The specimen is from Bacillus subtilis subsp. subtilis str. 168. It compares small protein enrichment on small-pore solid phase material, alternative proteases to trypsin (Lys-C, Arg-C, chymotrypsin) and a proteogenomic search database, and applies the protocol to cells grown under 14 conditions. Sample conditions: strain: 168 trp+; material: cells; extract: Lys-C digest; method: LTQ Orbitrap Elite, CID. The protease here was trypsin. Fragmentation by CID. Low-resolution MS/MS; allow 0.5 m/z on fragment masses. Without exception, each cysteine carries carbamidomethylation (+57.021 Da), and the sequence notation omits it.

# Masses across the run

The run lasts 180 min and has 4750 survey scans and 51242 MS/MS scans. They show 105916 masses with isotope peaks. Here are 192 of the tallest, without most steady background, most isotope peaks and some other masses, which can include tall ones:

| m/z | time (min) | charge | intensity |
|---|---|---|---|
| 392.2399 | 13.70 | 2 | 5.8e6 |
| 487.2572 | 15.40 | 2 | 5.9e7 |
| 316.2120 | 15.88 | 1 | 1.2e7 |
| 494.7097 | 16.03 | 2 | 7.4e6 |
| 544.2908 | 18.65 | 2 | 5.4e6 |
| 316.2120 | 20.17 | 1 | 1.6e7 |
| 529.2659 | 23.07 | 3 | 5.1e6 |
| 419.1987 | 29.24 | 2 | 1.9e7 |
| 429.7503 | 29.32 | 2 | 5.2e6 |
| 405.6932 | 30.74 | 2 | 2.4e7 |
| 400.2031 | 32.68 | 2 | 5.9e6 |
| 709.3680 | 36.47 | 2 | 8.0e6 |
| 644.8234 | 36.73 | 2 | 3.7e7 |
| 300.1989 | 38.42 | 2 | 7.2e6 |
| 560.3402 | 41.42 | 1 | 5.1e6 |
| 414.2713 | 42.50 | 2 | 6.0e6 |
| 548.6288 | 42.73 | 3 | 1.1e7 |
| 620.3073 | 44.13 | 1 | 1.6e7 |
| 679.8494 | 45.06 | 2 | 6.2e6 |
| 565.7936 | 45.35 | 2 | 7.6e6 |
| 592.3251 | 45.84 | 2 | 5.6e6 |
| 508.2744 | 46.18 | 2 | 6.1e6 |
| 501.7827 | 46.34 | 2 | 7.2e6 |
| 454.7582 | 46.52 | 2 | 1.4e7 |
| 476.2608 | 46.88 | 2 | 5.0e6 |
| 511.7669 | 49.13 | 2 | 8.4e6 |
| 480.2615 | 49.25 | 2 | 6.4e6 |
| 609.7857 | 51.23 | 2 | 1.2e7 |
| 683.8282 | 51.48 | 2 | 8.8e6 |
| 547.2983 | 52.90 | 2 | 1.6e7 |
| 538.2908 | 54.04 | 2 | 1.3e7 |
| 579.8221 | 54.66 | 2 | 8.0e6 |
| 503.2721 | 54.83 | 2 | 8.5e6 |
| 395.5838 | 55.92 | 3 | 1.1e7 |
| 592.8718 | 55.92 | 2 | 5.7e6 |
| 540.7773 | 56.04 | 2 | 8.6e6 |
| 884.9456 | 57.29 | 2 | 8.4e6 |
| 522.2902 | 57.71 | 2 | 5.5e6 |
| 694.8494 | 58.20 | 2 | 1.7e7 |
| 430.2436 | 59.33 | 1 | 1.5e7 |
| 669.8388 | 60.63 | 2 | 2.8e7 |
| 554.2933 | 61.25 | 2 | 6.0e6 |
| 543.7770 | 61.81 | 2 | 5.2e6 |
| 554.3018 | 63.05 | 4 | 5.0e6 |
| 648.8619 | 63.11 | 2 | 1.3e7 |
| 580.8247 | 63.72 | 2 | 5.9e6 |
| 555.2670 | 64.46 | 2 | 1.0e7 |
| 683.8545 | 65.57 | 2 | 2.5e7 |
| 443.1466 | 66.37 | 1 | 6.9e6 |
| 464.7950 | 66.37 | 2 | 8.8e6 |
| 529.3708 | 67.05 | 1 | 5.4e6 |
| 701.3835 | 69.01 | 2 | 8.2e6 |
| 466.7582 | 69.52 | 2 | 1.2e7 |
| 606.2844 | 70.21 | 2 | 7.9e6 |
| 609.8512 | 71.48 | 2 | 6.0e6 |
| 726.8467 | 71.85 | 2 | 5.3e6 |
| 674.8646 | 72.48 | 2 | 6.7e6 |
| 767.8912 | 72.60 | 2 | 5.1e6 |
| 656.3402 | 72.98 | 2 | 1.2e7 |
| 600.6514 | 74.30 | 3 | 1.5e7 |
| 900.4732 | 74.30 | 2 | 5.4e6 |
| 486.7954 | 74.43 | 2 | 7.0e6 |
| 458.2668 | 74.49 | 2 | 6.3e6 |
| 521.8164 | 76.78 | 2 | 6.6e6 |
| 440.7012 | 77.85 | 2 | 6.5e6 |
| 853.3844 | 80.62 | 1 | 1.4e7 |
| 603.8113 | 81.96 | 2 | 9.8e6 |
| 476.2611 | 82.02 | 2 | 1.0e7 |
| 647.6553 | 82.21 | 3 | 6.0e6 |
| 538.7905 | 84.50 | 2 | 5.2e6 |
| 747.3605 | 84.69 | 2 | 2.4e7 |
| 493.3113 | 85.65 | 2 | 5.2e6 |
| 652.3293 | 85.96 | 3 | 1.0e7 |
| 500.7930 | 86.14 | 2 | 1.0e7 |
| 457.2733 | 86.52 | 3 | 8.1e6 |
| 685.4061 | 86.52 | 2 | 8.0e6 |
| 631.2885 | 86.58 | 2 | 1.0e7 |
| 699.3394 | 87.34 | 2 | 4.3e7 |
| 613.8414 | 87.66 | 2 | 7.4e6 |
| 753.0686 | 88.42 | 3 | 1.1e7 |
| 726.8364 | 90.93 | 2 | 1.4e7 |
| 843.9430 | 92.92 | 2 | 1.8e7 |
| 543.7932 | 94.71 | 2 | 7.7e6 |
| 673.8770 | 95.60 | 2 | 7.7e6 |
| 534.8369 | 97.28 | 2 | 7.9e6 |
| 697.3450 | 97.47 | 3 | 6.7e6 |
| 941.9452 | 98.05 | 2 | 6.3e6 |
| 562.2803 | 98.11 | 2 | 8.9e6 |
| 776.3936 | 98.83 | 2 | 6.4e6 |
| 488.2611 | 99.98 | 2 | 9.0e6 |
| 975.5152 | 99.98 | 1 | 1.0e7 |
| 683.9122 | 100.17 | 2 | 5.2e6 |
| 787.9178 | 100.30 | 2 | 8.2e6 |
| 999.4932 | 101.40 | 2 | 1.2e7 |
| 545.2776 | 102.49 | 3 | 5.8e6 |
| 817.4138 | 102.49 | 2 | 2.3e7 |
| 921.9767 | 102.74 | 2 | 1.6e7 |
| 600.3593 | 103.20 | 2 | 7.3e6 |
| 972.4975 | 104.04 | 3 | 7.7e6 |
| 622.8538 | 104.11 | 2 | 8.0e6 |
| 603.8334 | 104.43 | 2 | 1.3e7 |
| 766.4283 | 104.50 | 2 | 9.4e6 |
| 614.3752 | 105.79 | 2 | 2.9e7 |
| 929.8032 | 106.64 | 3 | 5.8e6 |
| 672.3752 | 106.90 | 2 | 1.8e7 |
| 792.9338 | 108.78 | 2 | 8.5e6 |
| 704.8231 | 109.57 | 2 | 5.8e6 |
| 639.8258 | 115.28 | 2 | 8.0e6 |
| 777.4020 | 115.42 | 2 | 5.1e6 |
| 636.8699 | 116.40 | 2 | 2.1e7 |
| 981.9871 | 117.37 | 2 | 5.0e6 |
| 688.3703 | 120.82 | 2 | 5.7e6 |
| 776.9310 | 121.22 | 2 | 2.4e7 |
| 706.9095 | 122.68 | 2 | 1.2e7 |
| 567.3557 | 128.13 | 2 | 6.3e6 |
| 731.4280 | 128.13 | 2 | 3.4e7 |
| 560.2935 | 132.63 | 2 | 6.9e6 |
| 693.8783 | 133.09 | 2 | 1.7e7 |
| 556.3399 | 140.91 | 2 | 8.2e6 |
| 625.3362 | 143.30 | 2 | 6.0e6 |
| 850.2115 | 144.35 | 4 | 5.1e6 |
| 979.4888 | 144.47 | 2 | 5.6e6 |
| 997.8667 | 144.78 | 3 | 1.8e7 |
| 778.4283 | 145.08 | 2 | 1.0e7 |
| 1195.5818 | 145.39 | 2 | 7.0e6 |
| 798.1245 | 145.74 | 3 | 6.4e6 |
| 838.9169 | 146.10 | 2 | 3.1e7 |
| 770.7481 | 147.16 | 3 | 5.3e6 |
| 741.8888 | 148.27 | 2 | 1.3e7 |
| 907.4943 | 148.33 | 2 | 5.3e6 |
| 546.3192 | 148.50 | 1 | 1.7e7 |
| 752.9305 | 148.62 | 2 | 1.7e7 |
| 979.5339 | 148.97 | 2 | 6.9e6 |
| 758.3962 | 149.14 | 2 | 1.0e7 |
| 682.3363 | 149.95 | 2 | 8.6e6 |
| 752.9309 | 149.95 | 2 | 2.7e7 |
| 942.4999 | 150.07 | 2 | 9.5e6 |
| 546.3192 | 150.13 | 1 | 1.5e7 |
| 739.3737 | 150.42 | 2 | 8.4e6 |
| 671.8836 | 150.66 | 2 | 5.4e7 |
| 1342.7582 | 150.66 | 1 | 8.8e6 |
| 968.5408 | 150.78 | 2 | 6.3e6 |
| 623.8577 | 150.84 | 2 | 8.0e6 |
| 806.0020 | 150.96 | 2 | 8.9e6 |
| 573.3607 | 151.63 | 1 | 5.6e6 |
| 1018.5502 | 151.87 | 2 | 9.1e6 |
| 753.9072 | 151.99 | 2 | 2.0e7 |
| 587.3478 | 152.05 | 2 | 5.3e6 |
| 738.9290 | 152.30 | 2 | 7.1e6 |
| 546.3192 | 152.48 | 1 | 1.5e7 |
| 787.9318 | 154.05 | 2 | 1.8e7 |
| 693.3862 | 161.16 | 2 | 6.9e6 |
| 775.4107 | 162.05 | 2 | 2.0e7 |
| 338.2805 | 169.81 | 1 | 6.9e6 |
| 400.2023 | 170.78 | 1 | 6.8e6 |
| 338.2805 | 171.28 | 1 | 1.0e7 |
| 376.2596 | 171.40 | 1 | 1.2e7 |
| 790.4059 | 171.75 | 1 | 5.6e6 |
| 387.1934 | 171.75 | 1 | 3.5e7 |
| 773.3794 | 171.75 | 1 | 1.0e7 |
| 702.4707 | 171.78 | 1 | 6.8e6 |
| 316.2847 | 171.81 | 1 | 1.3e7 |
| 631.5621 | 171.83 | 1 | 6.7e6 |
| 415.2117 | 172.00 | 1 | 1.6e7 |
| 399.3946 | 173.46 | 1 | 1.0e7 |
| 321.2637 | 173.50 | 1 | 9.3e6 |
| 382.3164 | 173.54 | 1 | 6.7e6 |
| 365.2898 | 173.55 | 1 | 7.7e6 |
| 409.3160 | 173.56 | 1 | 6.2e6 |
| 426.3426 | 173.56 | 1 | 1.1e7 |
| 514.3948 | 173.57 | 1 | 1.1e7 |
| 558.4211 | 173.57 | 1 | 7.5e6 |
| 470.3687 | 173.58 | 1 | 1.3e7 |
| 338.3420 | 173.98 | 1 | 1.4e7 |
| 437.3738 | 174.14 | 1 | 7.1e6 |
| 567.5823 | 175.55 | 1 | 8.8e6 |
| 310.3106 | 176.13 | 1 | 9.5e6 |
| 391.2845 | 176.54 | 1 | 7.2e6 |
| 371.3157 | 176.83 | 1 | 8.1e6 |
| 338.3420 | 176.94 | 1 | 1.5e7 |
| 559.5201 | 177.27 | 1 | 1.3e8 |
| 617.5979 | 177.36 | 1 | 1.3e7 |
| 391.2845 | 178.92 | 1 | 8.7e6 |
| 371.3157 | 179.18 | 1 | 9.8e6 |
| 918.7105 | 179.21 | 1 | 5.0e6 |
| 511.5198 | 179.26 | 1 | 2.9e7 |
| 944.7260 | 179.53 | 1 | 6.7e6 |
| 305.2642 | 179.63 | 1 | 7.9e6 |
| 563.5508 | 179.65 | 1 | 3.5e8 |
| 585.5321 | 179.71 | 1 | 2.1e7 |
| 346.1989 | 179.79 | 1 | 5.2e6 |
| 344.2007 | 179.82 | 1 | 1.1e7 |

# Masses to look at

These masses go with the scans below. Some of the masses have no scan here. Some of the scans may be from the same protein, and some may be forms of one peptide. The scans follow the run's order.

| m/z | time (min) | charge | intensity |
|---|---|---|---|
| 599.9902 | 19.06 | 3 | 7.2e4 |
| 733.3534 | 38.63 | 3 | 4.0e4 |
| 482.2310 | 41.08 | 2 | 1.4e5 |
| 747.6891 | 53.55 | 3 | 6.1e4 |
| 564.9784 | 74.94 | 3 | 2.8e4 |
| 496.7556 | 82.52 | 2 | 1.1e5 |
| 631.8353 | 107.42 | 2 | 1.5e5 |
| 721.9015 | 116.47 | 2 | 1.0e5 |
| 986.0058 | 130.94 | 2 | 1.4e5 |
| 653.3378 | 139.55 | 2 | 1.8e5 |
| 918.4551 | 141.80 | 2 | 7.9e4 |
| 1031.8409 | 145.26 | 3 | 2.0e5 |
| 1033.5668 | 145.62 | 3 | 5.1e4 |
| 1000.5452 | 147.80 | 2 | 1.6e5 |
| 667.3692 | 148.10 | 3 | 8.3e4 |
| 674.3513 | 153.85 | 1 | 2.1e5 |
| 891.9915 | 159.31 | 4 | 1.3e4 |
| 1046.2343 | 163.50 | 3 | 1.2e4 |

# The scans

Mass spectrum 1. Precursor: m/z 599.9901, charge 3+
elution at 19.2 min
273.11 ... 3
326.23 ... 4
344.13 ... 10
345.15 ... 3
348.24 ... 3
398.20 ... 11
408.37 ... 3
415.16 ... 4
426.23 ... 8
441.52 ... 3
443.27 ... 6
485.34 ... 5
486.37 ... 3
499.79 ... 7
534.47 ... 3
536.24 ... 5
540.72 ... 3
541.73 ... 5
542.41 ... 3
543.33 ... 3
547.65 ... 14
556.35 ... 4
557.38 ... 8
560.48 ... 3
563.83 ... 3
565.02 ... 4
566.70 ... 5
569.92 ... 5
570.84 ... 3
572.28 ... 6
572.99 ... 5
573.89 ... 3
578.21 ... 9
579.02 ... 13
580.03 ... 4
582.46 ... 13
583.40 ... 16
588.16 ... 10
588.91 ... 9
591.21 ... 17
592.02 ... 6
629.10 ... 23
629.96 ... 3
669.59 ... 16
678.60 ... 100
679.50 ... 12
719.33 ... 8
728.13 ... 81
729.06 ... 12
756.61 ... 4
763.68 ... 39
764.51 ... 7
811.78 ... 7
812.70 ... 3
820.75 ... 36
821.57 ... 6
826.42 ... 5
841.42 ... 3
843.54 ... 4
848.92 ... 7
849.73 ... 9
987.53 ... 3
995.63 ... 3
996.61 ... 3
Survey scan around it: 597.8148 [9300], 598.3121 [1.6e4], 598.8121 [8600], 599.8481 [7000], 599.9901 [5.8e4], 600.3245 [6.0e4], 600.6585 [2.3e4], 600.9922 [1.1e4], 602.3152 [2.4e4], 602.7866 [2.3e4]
What each peak is: {"348.24": "y3 +SNK", "843.54": "y8", "987.53": "y10 +GS", "572.28": "y11 2+ +R", "629.10": "y12 2+ +L", "678.60": "y13 2+ +V", "728.13": "y14 2+ +V", "763.68": "y15 2+ +A", "820.75": "y16 2+ +N", "547.65": "y16 3+", "848.92": "y17 2+ +G", "273.11": "b3 +TGN", "344.13": "b4 +A", "443.27": "b5 +V", "542.41": "b6 +V", "669.59": "y6 or y13-H2O 2+"}
Top hit: TGNAVVLRGSSSAIHSNK
ID confidence: 0.99
From: Gamma-glutamyl phosphate reductase (proA, P39821)

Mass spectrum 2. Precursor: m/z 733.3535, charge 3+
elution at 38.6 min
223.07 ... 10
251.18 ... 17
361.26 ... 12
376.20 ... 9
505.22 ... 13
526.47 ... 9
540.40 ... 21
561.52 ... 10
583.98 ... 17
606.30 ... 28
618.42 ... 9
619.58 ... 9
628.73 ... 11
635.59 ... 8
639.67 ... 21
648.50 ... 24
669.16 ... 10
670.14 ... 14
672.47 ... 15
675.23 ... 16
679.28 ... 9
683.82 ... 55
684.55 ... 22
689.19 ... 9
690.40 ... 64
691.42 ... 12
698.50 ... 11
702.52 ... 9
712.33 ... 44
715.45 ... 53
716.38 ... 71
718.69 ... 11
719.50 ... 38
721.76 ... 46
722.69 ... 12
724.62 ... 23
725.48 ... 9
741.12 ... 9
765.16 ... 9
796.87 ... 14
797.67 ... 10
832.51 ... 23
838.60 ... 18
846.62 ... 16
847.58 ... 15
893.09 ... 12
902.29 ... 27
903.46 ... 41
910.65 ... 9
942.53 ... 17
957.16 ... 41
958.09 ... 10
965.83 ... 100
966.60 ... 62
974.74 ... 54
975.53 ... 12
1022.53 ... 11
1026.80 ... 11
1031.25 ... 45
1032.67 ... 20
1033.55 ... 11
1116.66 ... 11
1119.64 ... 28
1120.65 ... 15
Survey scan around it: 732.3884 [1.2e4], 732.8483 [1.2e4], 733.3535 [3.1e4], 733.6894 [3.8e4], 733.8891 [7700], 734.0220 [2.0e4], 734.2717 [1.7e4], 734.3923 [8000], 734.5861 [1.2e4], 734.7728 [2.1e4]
What each peak is: {"376.20": "y3 +NDK", "505.22": "y4 +E", "606.30": "y5 +T", "719.50": "y6 +L", "832.51": "y7 +I", "903.46": "y8 +A", "1032.67": "y9 +E", "1119.64": "y10 +S", "765.16": "y14 2+", "846.62": "y15 2+ +Y", "910.65": "y16 2+ +Q", "974.74": "y17 2+ +Q", "1031.25": "y18 2+ +I", "251.18": "b2 +HI", "942.53": "b8", "540.40": "b9 2+ +H", "583.98": "b10 2+ +S", "648.50": "b11 2+ +E", "683.82": "b12 2+ +A", "796.87": "b14 2+ +IL", "1026.80": "b18 2+", "361.26": "b3-H2O", "1033.55": "y9 M+1", "1120.65": "y10 M+1"}
Top hit: HIQQYGTNHSEAILTENDK
ID confidence: 0.99
From: Gamma-glutamyl phosphate reductase (proA, P39821)

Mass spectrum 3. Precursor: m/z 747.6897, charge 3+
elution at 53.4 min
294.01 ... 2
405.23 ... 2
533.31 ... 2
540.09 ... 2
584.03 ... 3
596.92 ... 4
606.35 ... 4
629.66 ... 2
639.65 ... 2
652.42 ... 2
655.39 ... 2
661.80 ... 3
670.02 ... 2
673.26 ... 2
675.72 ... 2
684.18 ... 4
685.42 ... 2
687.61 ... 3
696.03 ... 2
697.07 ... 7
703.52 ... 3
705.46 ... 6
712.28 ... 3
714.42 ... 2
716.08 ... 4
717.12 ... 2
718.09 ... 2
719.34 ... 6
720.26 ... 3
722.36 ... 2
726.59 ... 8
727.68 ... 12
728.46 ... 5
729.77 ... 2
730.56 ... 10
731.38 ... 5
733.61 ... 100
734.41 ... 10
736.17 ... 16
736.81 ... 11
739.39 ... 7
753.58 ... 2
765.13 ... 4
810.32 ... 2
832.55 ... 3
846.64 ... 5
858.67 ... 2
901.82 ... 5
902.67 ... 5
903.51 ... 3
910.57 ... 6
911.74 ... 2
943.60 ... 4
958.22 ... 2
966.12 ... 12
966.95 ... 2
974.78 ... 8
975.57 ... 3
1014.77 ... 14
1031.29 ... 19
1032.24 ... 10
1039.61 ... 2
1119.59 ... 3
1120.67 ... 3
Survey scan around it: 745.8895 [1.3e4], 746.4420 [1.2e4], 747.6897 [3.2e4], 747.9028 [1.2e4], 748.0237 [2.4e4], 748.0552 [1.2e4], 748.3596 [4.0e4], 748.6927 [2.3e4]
Relative to scan 2, the neutral mass is about 43.01 Da heavier. Recurring here: scan 2's y5, y6, y7, y10, y14 2+, y15 2+, y16 2+ and y18 2+. Shifted by that mass, divided by the ion's charge: scan 2's b2 to 294.01, b11 2+ to 670.02, b12 2+ to 705.46.
What each peak is: {"606.35": "y5", "719.34": "y6 +L", "832.55": "y7 +I", "1119.59": "y10 +SEA", "736.17": "y13 2+ +TNH", "765.13": "y14 2+ +G", "846.64": "y15 2+ +Y", "910.57": "y16 2+ +Q", "1031.29": "y18 2+ +IQ", "294.01": "b2 +(+43.01)-HI", "670.02": "b11 2+", "705.46": "b12 2+ +A", "405.23": "b3-NH3", "727.68": "y13-H2O 2+ or y13-NH3 2+", "720.26": "y6 M+1", "1120.67": "y10 M+1"}
Top hit: (+43.01)-HIQQYGTNHSEAILTENDK
ID confidence: 0.85
From: Gamma-glutamyl phosphate reductase (proA, P39821)

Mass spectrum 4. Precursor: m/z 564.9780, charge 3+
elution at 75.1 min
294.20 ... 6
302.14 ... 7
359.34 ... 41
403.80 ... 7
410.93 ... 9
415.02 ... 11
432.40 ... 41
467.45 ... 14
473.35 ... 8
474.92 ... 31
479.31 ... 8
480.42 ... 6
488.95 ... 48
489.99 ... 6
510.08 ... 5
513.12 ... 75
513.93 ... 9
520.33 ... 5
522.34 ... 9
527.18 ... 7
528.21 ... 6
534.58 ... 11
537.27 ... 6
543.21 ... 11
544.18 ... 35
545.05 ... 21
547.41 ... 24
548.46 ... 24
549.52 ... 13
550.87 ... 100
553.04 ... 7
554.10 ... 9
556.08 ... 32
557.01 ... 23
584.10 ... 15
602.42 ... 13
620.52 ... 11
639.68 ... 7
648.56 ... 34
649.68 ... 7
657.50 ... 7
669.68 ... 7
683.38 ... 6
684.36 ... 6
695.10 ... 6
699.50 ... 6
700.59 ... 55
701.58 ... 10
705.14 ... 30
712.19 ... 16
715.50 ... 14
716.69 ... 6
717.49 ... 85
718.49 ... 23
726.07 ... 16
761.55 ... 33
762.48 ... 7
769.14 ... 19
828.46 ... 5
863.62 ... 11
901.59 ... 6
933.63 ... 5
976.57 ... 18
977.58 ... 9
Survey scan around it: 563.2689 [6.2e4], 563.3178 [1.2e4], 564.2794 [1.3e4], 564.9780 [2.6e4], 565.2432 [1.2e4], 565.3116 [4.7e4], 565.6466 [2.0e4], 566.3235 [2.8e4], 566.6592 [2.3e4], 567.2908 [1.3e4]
What each peak is: {"717.49": "y7", "359.34": "y7 2+", "510.08": "y10 2+ +MGL", "700.59": "y14 2+", "467.45": "y14 3+", "769.14": "y15 2+ +H", "513.12": "y15 3+", "294.20": "b2 +(+43.01)-LH", "403.80": "b7 2+", "863.62": "b8 +G", "432.40": "b8 2+", "976.57": "b9 +L", "488.95": "b9 2+", "537.27": "b10 2+ +P", "602.42": "y6-H2O", "699.50": "y7-H2O", "620.52": "y6 or b12-H2O 2+", "718.49": "y7 M+1", "977.58": "b9 M+1"}
Top hit: (+43.01)-LHARGPMGLPALTSTK
ID confidence: 0.85
From: Gamma-glutamyl phosphate reductase (proA, P39821)

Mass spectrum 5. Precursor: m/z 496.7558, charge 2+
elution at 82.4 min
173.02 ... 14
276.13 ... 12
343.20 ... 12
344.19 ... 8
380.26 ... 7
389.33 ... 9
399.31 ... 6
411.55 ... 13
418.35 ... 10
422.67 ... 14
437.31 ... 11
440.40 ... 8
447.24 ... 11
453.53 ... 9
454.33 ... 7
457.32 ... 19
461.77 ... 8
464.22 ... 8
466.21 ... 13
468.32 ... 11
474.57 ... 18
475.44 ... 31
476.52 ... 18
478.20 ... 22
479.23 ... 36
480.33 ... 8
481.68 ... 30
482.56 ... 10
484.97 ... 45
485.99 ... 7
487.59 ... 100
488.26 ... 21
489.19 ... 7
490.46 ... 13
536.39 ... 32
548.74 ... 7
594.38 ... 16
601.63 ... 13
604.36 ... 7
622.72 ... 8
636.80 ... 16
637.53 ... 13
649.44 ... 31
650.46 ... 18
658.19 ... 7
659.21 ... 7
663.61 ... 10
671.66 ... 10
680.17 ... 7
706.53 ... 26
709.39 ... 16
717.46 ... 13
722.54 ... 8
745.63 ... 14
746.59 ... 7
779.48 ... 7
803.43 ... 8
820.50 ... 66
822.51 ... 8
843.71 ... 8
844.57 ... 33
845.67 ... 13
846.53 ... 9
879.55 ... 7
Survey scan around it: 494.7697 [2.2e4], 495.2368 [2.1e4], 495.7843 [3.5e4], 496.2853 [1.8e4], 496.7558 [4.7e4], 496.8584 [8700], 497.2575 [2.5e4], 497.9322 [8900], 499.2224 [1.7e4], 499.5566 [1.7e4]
What each peak is: {"276.13": "y2 +EK", "389.33": "y3 +I", "536.39": "y4 +F", "649.44": "y5 +L", "706.53": "y6 +G", "820.50": "y7 +N", "173.02": "b1 +(+43.01)-E", "344.19": "b3 +NG", "457.32": "b4 +L", "604.36": "b5 +F", "717.46": "b6 +I", "803.43": "y7-NH3", "487.59": "prec-H2O 2+"}
Top hit: (+43.01)-ENGLFIEK
ID confidence: 0.90
From: Gamma-glutamyl phosphate reductase (proA, P39821)

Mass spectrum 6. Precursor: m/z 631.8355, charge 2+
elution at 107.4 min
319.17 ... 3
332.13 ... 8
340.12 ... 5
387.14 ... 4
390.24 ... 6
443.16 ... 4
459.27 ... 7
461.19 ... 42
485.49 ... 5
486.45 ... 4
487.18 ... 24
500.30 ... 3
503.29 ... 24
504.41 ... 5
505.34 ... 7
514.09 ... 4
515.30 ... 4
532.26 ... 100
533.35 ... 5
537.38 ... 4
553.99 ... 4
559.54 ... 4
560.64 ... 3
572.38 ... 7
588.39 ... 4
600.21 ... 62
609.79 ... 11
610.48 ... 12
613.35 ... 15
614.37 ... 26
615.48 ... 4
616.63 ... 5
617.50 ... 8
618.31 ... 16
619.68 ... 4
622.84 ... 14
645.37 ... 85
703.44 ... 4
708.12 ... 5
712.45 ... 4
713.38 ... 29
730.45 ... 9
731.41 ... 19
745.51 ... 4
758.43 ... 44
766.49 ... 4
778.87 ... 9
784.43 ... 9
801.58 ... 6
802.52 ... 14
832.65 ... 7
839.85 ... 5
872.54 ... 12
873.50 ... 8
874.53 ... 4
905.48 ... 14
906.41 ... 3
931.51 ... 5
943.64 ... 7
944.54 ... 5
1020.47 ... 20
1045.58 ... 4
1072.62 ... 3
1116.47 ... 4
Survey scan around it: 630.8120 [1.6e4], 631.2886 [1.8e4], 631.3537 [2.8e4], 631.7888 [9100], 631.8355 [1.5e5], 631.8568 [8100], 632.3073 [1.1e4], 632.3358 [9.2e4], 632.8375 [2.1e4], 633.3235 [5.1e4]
What each peak is: {"332.13": "y3 +NAK", "461.19": "y4 +E", "532.26": "y5 +A", "645.37": "y6 +L", "758.43": "y7 +L", "905.48": "y8 +F", "1020.47": "y9 +D", "505.34": "b4", "618.31": "b5 +L", "731.41": "b6 +L", "802.52": "b7 +A", "931.51": "b8 +E", "1045.58": "b9 +N", "1116.47": "b10 +A", "443.16": "y4-H2O", "340.12": "b3-H2O", "487.18": "b4-H2O", "600.21": "b5-H2O", "713.38": "b6-H2O", "784.43": "b7-H2O", "622.84": "prec-H2O 2+", "533.35": "y5 M+1", "906.41": "y8 M+1"}
Top hit: ELDFLLAENAK
ID confidence: 0.99
From: Gamma-glutamyl phosphate reductase (proA, P39821)

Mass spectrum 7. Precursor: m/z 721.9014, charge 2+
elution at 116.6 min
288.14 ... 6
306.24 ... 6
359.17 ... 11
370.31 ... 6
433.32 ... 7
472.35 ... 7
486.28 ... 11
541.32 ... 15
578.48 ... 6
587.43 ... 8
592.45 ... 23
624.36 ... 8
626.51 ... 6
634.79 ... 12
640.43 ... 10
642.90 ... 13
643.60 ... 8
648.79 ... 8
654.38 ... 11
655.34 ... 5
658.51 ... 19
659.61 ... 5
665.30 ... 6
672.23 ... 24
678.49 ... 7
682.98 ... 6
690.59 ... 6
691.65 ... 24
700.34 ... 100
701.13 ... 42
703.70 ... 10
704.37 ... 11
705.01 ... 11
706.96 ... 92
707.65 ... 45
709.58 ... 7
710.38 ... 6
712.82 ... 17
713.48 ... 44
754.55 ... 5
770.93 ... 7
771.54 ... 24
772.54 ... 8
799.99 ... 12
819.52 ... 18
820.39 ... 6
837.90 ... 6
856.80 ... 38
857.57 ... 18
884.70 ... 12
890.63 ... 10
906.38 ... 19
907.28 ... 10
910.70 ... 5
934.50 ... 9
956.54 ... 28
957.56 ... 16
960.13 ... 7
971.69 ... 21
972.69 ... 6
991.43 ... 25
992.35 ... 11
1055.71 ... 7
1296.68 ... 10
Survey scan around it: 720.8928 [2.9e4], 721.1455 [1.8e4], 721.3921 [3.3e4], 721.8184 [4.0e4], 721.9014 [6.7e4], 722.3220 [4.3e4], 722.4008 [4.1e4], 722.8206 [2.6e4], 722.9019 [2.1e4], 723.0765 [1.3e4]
What each peak is: {"587.43": "y5", "658.51": "y6 +A", "771.54": "y7 +I", "884.70": "y8 +L", "971.69": "y9 +S", "578.48": "y11 2+ +AL", "642.90": "y12 2+ +E", "288.14": "b2 +(+43.01)-DE", "359.17": "b3 +A", "472.35": "b4 +L", "1296.68": "b12", "754.55": "y7-NH3", "541.32": "b5-H2O", "654.38": "b6-H2O", "712.82": "prec-H2O 2+", "655.34": "b6-H2O M+1", "659.61": "y6 M+1", "772.54": "y7 M+1", "972.69": "y9 M+1"}
Top hit: (+43.01)-DEALSLIANGLRK
ID confidence: 0.85
From: Gamma-glutamyl phosphate reductase (proA, P39821)

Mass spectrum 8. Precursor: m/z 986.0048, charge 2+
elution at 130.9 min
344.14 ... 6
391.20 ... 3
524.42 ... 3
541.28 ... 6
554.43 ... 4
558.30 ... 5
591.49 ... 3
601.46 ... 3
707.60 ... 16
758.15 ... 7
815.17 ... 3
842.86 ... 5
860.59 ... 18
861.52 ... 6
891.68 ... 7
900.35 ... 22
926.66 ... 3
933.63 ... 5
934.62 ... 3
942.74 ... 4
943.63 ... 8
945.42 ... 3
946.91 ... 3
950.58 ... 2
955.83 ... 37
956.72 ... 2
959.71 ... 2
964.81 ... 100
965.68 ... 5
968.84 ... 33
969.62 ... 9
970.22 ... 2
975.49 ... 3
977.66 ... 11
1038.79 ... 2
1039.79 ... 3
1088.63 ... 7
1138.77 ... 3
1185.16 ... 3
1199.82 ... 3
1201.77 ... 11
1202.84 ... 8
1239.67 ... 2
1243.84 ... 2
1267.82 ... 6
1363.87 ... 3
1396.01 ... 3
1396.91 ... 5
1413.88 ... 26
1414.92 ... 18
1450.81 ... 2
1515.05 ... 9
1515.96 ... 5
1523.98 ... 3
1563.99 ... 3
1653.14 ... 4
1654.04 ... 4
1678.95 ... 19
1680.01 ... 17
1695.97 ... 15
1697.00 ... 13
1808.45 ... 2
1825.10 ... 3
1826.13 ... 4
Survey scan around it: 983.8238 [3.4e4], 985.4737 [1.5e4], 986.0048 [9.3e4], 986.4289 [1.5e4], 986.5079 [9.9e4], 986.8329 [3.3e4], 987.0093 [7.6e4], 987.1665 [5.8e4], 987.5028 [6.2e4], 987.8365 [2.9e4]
What each peak is: {"391.20": "y3 +DEK", "591.49": "y5 +SL", "860.59": "y7 +RL", "975.49": "y8 +D", "1088.63": "y9 +I", "1201.77": "y10 +I", "601.46": "y10 2+", "1413.88": "y12 +PD", "707.60": "y12 2+", "1515.05": "y13 +T", "758.15": "y13 2+", "900.35": "y16 2+ +NGL", "344.14": "b3 +(+43.01)-ENG", "558.30": "b5 +LT", "1267.82": "b11", "1695.97": "b15", "1825.10": "b16 +E", "1396.91": "y12-NH3", "541.28": "b5-NH3", "1363.87": "b12-NH3", "1450.81": "b13-NH3", "1563.99": "b14-NH3", "1678.95": "b15-NH3", "861.52": "y7 M+1", "1202.84": "y10 M+1", "1414.92": "y12 M+1", "1515.96": "y13 M+1", "1680.01": "b15-NH3 M+1", "1697.00": "b15 M+1", "1826.13": "b16 M+1"}
Top hit: (+43.01)-ENGLTPDIIDRLSLDEK
ID confidence: 0.90
From: Gamma-glutamyl phosphate reductase (proA, P39821)

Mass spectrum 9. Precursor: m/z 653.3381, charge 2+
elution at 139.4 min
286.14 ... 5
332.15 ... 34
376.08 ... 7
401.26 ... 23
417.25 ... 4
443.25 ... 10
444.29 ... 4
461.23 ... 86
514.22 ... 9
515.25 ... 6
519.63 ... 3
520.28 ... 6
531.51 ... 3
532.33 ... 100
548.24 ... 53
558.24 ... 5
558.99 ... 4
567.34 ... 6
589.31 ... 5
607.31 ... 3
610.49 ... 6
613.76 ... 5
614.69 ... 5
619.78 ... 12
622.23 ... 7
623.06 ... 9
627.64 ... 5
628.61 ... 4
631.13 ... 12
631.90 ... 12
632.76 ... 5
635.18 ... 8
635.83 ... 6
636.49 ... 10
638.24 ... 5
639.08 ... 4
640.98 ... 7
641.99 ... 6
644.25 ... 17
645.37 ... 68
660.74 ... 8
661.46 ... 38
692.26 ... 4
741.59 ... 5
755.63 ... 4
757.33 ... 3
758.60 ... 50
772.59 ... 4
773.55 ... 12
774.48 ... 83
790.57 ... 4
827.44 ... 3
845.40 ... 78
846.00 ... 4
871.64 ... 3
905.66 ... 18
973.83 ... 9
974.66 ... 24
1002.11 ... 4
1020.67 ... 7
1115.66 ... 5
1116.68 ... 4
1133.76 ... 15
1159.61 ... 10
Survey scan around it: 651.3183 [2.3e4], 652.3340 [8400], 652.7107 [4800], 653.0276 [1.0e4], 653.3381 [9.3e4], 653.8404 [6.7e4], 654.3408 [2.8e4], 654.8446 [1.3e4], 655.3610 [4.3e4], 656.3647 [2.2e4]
Against scan 6, the neutral mass is about 43.01 Da heavier. The peaks in common include scan 6's y3, y4, y5, y6, y7, y8 and y9. Moved by the same mass: that scan's b4 to 548.24, b5 to 661.46, b6 to 774.48, b7 to 845.40, b8 to 974.66.
What each peak is: {"332.15": "y3 +NAK", "461.23": "y4 +E", "532.33": "y5 +A", "645.37": "y6 +L", "758.60": "y7 +L", "905.66": "y8 +F", "1020.67": "y9 +D", "1133.76": "y10 +L", "567.34": "y10 2+", "286.14": "b2 +(+43.01)-EL", "401.26": "b3 +D", "548.24": "b4 +F", "661.46": "b5 +L", "774.48": "b6 +L", "845.40": "b7 +A", "974.66": "b8 +E", "1159.61": "b10 +NA", "443.25": "y4-H2O", "514.22": "y5-H2O", "1115.66": "y10-H2O", "827.44": "b7-H2O", "520.28": "a4", "644.25": "prec-H2O 2+"}
Top hit: (+43.01)-ELDFLLAENAK
ID confidence: 0.90
From: Gamma-glutamyl phosphate reductase (proA, P39821)

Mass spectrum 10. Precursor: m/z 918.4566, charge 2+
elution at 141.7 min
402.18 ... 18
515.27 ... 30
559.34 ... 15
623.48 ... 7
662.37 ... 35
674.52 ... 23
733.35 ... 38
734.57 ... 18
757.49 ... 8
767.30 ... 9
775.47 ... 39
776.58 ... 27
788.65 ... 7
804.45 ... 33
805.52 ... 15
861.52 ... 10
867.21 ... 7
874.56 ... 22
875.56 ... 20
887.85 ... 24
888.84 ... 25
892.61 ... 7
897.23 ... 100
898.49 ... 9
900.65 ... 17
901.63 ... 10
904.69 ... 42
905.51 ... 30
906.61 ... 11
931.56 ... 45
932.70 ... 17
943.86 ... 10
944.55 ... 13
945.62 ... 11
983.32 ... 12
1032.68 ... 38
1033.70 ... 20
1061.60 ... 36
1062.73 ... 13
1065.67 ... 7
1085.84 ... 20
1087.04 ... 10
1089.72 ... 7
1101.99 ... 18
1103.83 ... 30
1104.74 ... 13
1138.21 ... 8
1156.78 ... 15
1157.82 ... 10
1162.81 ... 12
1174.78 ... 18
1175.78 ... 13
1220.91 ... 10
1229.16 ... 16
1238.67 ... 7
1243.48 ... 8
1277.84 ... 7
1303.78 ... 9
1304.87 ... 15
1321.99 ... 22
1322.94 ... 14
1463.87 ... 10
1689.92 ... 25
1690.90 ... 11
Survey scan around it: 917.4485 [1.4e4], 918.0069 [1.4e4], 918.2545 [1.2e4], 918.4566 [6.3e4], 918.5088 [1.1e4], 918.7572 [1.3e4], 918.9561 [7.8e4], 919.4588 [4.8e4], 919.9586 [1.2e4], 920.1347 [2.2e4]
What each peak is: {"559.34": "y5", "674.52": "y6 +D", "775.47": "y7 +T", "874.56": "y8 +V", "931.56": "y9 +G", "1032.68": "y10 +T", "1103.83": "y11 +A", "1174.78": "y12 +A", "402.18": "b4", "515.27": "b5 +I", "662.37": "b6 +F", "733.35": "b7 +A", "804.45": "b8 +A", "1061.60": "b11 +TGV", "1277.84": "b13 +TD", "1689.92": "b17", "757.49": "y7-H2O", "1156.78": "y12-H2O", "1303.78": "y13-H2O", "944.55": "b10-H2O", "805.52": "b8 M+1", "932.70": "y9 M+1", "1033.70": "y10 M+1", "1062.73": "b11 M+1", "1104.74": "y11 M+1", "1157.82": "y12-H2O M+1", "1175.78": "y12 M+1", "1690.90": "b17 M+1"}
Top hit: (+43.01)-GDDAIFAATGVTDGELLK
ID confidence: 0.90
From: Fructose-1,6-bisphosphatase class 2 (glpX, Q03224)

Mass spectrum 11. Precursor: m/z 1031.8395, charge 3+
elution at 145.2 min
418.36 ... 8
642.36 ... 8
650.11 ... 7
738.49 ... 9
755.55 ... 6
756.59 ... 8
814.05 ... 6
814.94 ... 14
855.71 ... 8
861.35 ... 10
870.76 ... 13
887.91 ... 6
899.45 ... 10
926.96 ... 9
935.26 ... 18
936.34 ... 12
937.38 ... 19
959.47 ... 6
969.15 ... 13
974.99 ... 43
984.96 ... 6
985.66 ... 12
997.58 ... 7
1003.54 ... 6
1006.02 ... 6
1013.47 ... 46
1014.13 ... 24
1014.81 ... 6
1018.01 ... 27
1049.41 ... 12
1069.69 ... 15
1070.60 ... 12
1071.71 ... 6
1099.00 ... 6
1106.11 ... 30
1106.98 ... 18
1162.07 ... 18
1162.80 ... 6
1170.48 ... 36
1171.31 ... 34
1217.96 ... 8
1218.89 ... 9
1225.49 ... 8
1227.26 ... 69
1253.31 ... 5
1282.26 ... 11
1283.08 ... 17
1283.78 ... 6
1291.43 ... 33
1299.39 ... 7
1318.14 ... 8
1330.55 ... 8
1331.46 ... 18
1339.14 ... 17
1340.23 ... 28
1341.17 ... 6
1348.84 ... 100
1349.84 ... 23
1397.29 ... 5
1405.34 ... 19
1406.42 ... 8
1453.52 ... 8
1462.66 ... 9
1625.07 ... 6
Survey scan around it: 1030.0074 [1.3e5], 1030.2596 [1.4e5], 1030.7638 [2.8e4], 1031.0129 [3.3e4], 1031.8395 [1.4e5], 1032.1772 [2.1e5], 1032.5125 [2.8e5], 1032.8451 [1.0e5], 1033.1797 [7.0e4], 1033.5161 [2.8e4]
What each peak is: {"418.36": "y4", "650.11": "y11 2+", "814.05": "y14 2+ +RGD", "870.76": "y15 2+ +I", "935.26": "y16 2+ +E", "984.96": "y17 2+ +V", "1013.47": "y18 2+ +G", "1170.48": "y21 2+ +ENA", "899.45": "y24 3+ +DQL", "642.36": "b5", "755.55": "b6 +L", "1225.49": "b11", "738.49": "b6-NH3", "1339.14": "b23 2+ or y24-H2O 2+"}
Top hit: (+43.01)-ELLDQLENAGVEIRGDELVCELHPSSK
ID confidence: 0.30
From: Gamma-glutamyl phosphate reductase (proA, P39821), if the peptide is right

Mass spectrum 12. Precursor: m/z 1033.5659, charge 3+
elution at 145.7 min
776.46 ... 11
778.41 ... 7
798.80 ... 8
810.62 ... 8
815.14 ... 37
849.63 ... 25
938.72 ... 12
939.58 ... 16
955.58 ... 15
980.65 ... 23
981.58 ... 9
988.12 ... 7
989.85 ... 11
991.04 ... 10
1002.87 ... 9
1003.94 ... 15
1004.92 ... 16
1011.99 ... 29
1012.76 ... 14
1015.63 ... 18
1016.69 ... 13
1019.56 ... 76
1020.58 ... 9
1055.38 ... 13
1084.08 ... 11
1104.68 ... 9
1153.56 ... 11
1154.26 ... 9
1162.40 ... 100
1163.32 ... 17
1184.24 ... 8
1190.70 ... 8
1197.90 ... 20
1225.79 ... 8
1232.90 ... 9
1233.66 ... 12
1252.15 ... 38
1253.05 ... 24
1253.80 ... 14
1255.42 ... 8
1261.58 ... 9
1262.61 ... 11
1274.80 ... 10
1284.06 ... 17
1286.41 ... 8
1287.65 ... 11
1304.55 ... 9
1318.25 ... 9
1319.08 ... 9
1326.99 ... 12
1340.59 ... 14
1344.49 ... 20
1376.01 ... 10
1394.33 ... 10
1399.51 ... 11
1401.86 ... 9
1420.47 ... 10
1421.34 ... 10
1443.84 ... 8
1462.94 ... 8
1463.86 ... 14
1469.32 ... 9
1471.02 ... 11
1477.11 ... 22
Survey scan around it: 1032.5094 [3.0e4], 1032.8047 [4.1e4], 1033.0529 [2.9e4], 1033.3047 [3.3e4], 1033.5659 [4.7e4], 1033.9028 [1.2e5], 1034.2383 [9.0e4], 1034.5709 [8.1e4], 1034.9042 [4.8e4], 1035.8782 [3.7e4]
What each peak is: {"776.46": "y7", "1190.70": "y11", "1304.55": "y12 +N", "1401.86": "y13 +P", "815.14": "y15 2+ +AR", "1344.49": "y25 2+", "778.41": "b7", "1055.38": "b19 2+", "1104.68": "b20 2+ +V", "1162.40": "b21 2+ +D", "1197.90": "b22 2+ +A", "1420.47": "b26 2+", "1477.11": "b27 2+ +L", "849.63": "b15 2+ or a8"}
Top hit: (+43.01)-IRVPLGVVGMIYEARPNVTVDAATLCLK
ID confidence: 0.70
From: Gamma-glutamyl phosphate reductase (proA, P39821), if the peptide is right

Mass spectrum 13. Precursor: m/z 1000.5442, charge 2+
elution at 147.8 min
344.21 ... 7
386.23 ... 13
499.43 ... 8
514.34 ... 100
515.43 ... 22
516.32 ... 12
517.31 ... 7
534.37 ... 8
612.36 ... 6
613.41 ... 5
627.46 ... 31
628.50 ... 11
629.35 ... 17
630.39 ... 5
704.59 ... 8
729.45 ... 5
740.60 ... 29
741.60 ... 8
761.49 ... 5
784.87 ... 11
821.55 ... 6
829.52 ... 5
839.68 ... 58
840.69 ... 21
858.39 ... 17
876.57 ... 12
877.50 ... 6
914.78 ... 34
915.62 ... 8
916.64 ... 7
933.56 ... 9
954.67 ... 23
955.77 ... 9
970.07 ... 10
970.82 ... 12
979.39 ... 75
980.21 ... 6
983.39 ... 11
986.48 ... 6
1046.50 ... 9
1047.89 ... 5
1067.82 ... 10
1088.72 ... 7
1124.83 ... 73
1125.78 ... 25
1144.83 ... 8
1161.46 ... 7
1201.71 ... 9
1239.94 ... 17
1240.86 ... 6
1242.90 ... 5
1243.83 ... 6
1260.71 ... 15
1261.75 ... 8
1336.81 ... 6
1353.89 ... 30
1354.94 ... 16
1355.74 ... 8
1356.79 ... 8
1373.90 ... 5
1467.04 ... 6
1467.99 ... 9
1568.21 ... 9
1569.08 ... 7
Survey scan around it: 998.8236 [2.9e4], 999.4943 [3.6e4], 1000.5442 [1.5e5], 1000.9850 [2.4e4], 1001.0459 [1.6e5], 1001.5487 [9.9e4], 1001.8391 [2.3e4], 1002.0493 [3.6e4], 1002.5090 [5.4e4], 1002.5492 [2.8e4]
What each peak is: {"514.34": "y5", "627.46": "y6 +I", "740.60": "y7 +L", "839.68": "y8 +V", "954.67": "y9 +D", "1067.82": "y10 +L", "1124.83": "y11 +G", "1239.94": "y12 +D", "1353.89": "y13 +N", "1467.04": "y14 +L", "784.87": "y15 2+ +T", "914.78": "y17 2+ +LF", "534.37": "b4", "761.49": "b6 +LN", "876.57": "b7 +D", "933.56": "b8 +G", "1046.50": "b9 +L", "1260.71": "b11 +DV", "1373.90": "b12 +L", "1336.81": "y13-NH3", "629.35": "b5-H2O", "1243.83": "b11-NH3", "858.39": "y16 2+ or b7-H2O", "515.43": "y5 M+1", "628.50": "y6 M+1", "741.60": "y7 M+1", "840.69": "y8 M+1", "877.50": "b7 M+1", "955.77": "y9 M+1", "1125.78": "y11 M+1", "1240.86": "y12 M+1", "1261.75": "b11 M+1", "1354.94": "y13 M+1"}
Top hit: (+43.01)-ELFTLNDGLDVLIPRGGK
ID confidence: 0.85
From: Gamma-glutamyl phosphate reductase (proA, P39821)

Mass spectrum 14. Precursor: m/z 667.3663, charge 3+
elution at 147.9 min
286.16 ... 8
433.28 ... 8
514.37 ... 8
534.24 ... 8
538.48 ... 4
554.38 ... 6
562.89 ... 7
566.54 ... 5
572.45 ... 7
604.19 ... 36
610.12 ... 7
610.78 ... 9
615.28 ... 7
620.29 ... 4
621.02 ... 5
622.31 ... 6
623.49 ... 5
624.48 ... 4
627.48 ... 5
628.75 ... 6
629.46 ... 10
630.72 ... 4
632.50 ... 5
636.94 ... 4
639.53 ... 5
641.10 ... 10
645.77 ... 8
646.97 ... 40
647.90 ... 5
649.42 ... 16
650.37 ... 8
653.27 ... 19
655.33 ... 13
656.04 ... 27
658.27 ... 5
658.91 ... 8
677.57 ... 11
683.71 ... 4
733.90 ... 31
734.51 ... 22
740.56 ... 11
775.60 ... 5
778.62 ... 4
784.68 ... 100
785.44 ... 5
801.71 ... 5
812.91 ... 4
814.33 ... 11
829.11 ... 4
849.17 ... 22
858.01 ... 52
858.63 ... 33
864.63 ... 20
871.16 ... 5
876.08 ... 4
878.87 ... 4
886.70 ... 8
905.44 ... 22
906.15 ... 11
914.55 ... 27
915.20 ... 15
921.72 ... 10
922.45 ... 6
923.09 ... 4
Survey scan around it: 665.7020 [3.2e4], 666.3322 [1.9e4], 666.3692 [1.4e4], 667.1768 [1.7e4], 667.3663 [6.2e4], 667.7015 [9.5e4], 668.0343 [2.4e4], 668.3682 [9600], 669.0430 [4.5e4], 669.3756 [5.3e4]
Same neutral mass as scan 13, in a different charge state and at about the same time. Shared peaks include that scan's y5, y6, y7, y15 2+ and y17 2+.
What each peak is: {"514.37": "y5", "627.48": "y6 +I", "740.56": "y7 +L", "562.89": "y11 2+", "677.57": "y13 2+ +ND", "733.90": "y14 2+ +L", "784.68": "y15 2+ +T", "858.01": "y16 2+ +F", "914.55": "y17 2+ +L", "286.16": "b2 +(+43.01)-EL", "433.28": "b3 +F", "849.17": "y16-H2O 2+", "629.46": "b5-H2O", "534.24": "b4 or y10 2+", "905.44": "a8 or y17-H2O 2+"}
Top hit: (+43.01)-ELFTLNDGLDVLIPRGGK
ID confidence: 0.85
From: Gamma-glutamyl phosphate reductase (proA, P39821)

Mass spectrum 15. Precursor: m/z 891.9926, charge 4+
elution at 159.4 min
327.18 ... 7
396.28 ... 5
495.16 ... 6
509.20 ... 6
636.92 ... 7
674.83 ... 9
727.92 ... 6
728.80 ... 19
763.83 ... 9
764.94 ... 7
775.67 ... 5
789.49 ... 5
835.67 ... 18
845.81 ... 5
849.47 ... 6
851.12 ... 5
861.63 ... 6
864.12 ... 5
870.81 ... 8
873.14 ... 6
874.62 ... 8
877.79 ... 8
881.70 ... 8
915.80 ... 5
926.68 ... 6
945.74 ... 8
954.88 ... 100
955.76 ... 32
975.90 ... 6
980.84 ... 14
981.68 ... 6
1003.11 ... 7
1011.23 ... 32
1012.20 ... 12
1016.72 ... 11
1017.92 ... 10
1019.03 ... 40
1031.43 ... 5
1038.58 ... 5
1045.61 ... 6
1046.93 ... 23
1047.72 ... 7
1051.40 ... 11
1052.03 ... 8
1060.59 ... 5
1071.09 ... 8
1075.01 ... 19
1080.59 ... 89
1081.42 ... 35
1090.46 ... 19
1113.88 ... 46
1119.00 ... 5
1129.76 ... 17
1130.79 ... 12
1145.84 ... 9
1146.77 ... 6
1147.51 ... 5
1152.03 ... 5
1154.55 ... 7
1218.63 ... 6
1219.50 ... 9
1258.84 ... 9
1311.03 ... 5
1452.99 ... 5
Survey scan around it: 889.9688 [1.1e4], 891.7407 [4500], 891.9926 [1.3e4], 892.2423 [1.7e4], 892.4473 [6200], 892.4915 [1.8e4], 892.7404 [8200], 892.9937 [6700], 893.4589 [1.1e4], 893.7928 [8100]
What each peak is: {"954.88": "y17 2+", "1011.23": "y18 2+ +L", "674.83": "y18 3+", "1046.93": "y19 2+ +A", "1090.46": "y20 2+ +S", "1154.55": "y21 2+ +Q", "1311.03": "y24 2+ +ALE", "980.84": "y26 3+ +YR", "1051.40": "y28 3+ +VI", "1080.59": "y29 3+ +S", "327.18": "b3 +(+43.01)-ALV", "789.49": "b7", "945.74": "b8 +R", "1016.72": "b9 +A", "1129.76": "b10 +L", "1258.84": "b11 +E", "396.28": "b4-H2O", "1130.79": "b10 M+1"}
Top hit: (+43.01)-ALVSVIYRALEQSALPIHAVQLIEDTSRETAK
ID confidence: 0.70
From: Gamma-glutamyl phosphate reductase (proA, P39821), if the peptide is right

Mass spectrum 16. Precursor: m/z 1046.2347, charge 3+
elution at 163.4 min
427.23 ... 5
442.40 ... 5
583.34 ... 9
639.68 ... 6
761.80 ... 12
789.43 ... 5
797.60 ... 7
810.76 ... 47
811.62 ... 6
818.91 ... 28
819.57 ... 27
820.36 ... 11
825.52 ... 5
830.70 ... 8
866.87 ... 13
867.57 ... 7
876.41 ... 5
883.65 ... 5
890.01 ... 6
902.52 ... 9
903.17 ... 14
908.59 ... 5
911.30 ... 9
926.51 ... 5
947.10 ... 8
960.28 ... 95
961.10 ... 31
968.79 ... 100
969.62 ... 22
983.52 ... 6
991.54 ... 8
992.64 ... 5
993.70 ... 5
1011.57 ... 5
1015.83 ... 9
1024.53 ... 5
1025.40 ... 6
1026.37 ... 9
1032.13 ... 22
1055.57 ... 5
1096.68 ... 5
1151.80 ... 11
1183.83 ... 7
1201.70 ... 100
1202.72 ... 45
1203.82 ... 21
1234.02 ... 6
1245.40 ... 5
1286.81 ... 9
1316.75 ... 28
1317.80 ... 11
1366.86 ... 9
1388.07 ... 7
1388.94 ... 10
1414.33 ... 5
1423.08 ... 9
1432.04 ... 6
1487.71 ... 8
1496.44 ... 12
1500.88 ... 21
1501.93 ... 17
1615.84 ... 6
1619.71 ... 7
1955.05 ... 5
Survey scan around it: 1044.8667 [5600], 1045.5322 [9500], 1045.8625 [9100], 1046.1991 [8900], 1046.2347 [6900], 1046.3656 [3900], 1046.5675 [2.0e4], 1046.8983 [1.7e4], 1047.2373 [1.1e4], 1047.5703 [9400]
What each peak is: {"819.57": "y7", "991.54": "y9 +GD", "1201.70": "y11 +PI", "1316.75": "y12 +D", "1500.88": "y14 +LA", "1615.84": "y15 +D", "1955.05": "y18 +LLI", "883.65": "b7", "442.40": "b7 2+", "761.80": "b13 2+", "818.91": "b14 2+ +D", "911.30": "b16 2+ +LA", "968.79": "b17 2+ +D", "1183.83": "y11-H2O", "926.51": "a8", "992.64": "y9 M+1", "1202.72": "y11 M+1", "1317.80": "y12 M+1", "1501.93": "y14 M+1"}
Top hit: (+43.01)-RIRDIADAVELLIDLADPIGDSLETIEK
ID confidence: 0.35
From: Gamma-glutamyl phosphate reductase (proA, P39821), if the peptide is right

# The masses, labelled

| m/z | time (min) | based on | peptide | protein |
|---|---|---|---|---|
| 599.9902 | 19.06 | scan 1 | TGNAVVLRGSSSAIHSNK | proA |
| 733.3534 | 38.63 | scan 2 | HIQQYGTNHSEAILTENDK | proA |
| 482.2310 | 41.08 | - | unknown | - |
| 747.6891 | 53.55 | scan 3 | (+43.01)-HIQQYGTNHSEAILTENDK | proA |
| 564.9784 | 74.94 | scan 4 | (+43.01)-LHARGPMGLPALTSTK | proA |
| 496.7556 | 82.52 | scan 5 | (+43.01)-ENGLFIEK | proA |
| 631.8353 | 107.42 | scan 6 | ELDFLLAENAK | proA |
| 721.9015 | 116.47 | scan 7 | (+43.01)-DEALSLIANGLRK | proA |
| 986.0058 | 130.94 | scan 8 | (+43.01)-ENGLTPDIIDRLSLDEK | proA |
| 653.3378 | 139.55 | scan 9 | (+43.01)-ELDFLLAENAK | proA |
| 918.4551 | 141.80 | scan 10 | (+43.01)-GDDAIFAATGVTDGELLK | glpX |
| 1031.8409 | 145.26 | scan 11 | (+43.01)-ELLDQLENAGVEIRGDELVCELHPSSK (only a guess) | proA, if the peptide is right |
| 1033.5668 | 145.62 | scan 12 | (+43.01)-IRVPLGVVGMIYEARPNVTVDAATLCLK (uncertain) | proA, if the peptide is right |
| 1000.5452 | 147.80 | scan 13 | (+43.01)-ELFTLNDGLDVLIPRGGK | proA |
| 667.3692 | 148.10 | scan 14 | (+43.01)-ELFTLNDGLDVLIPRGGK | proA |
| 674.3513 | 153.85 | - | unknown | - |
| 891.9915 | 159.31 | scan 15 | (+43.01)-ALVSVIYRALEQSALPIHAVQLIEDTSRETAK (uncertain) | proA, if the peptide is right |
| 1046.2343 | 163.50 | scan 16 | (+43.01)-RIRDIADAVELLIDLADPIGDSLETIEK (only a guess) | proA, if the peptide is right |

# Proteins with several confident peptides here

- Scans 1, 2, 3, 4, 5, 6, 7, 8, 9, 13 and 14: 8 peptides of Gamma-glutamyl phosphate reductase (proA, P39821). These scans cover residues 27-50, 57-73, 102-109, 138-155, 188-205, 330-348 and 389-404 of its 415 residues. Scans 11, 12, 15 and 16 may belong here too.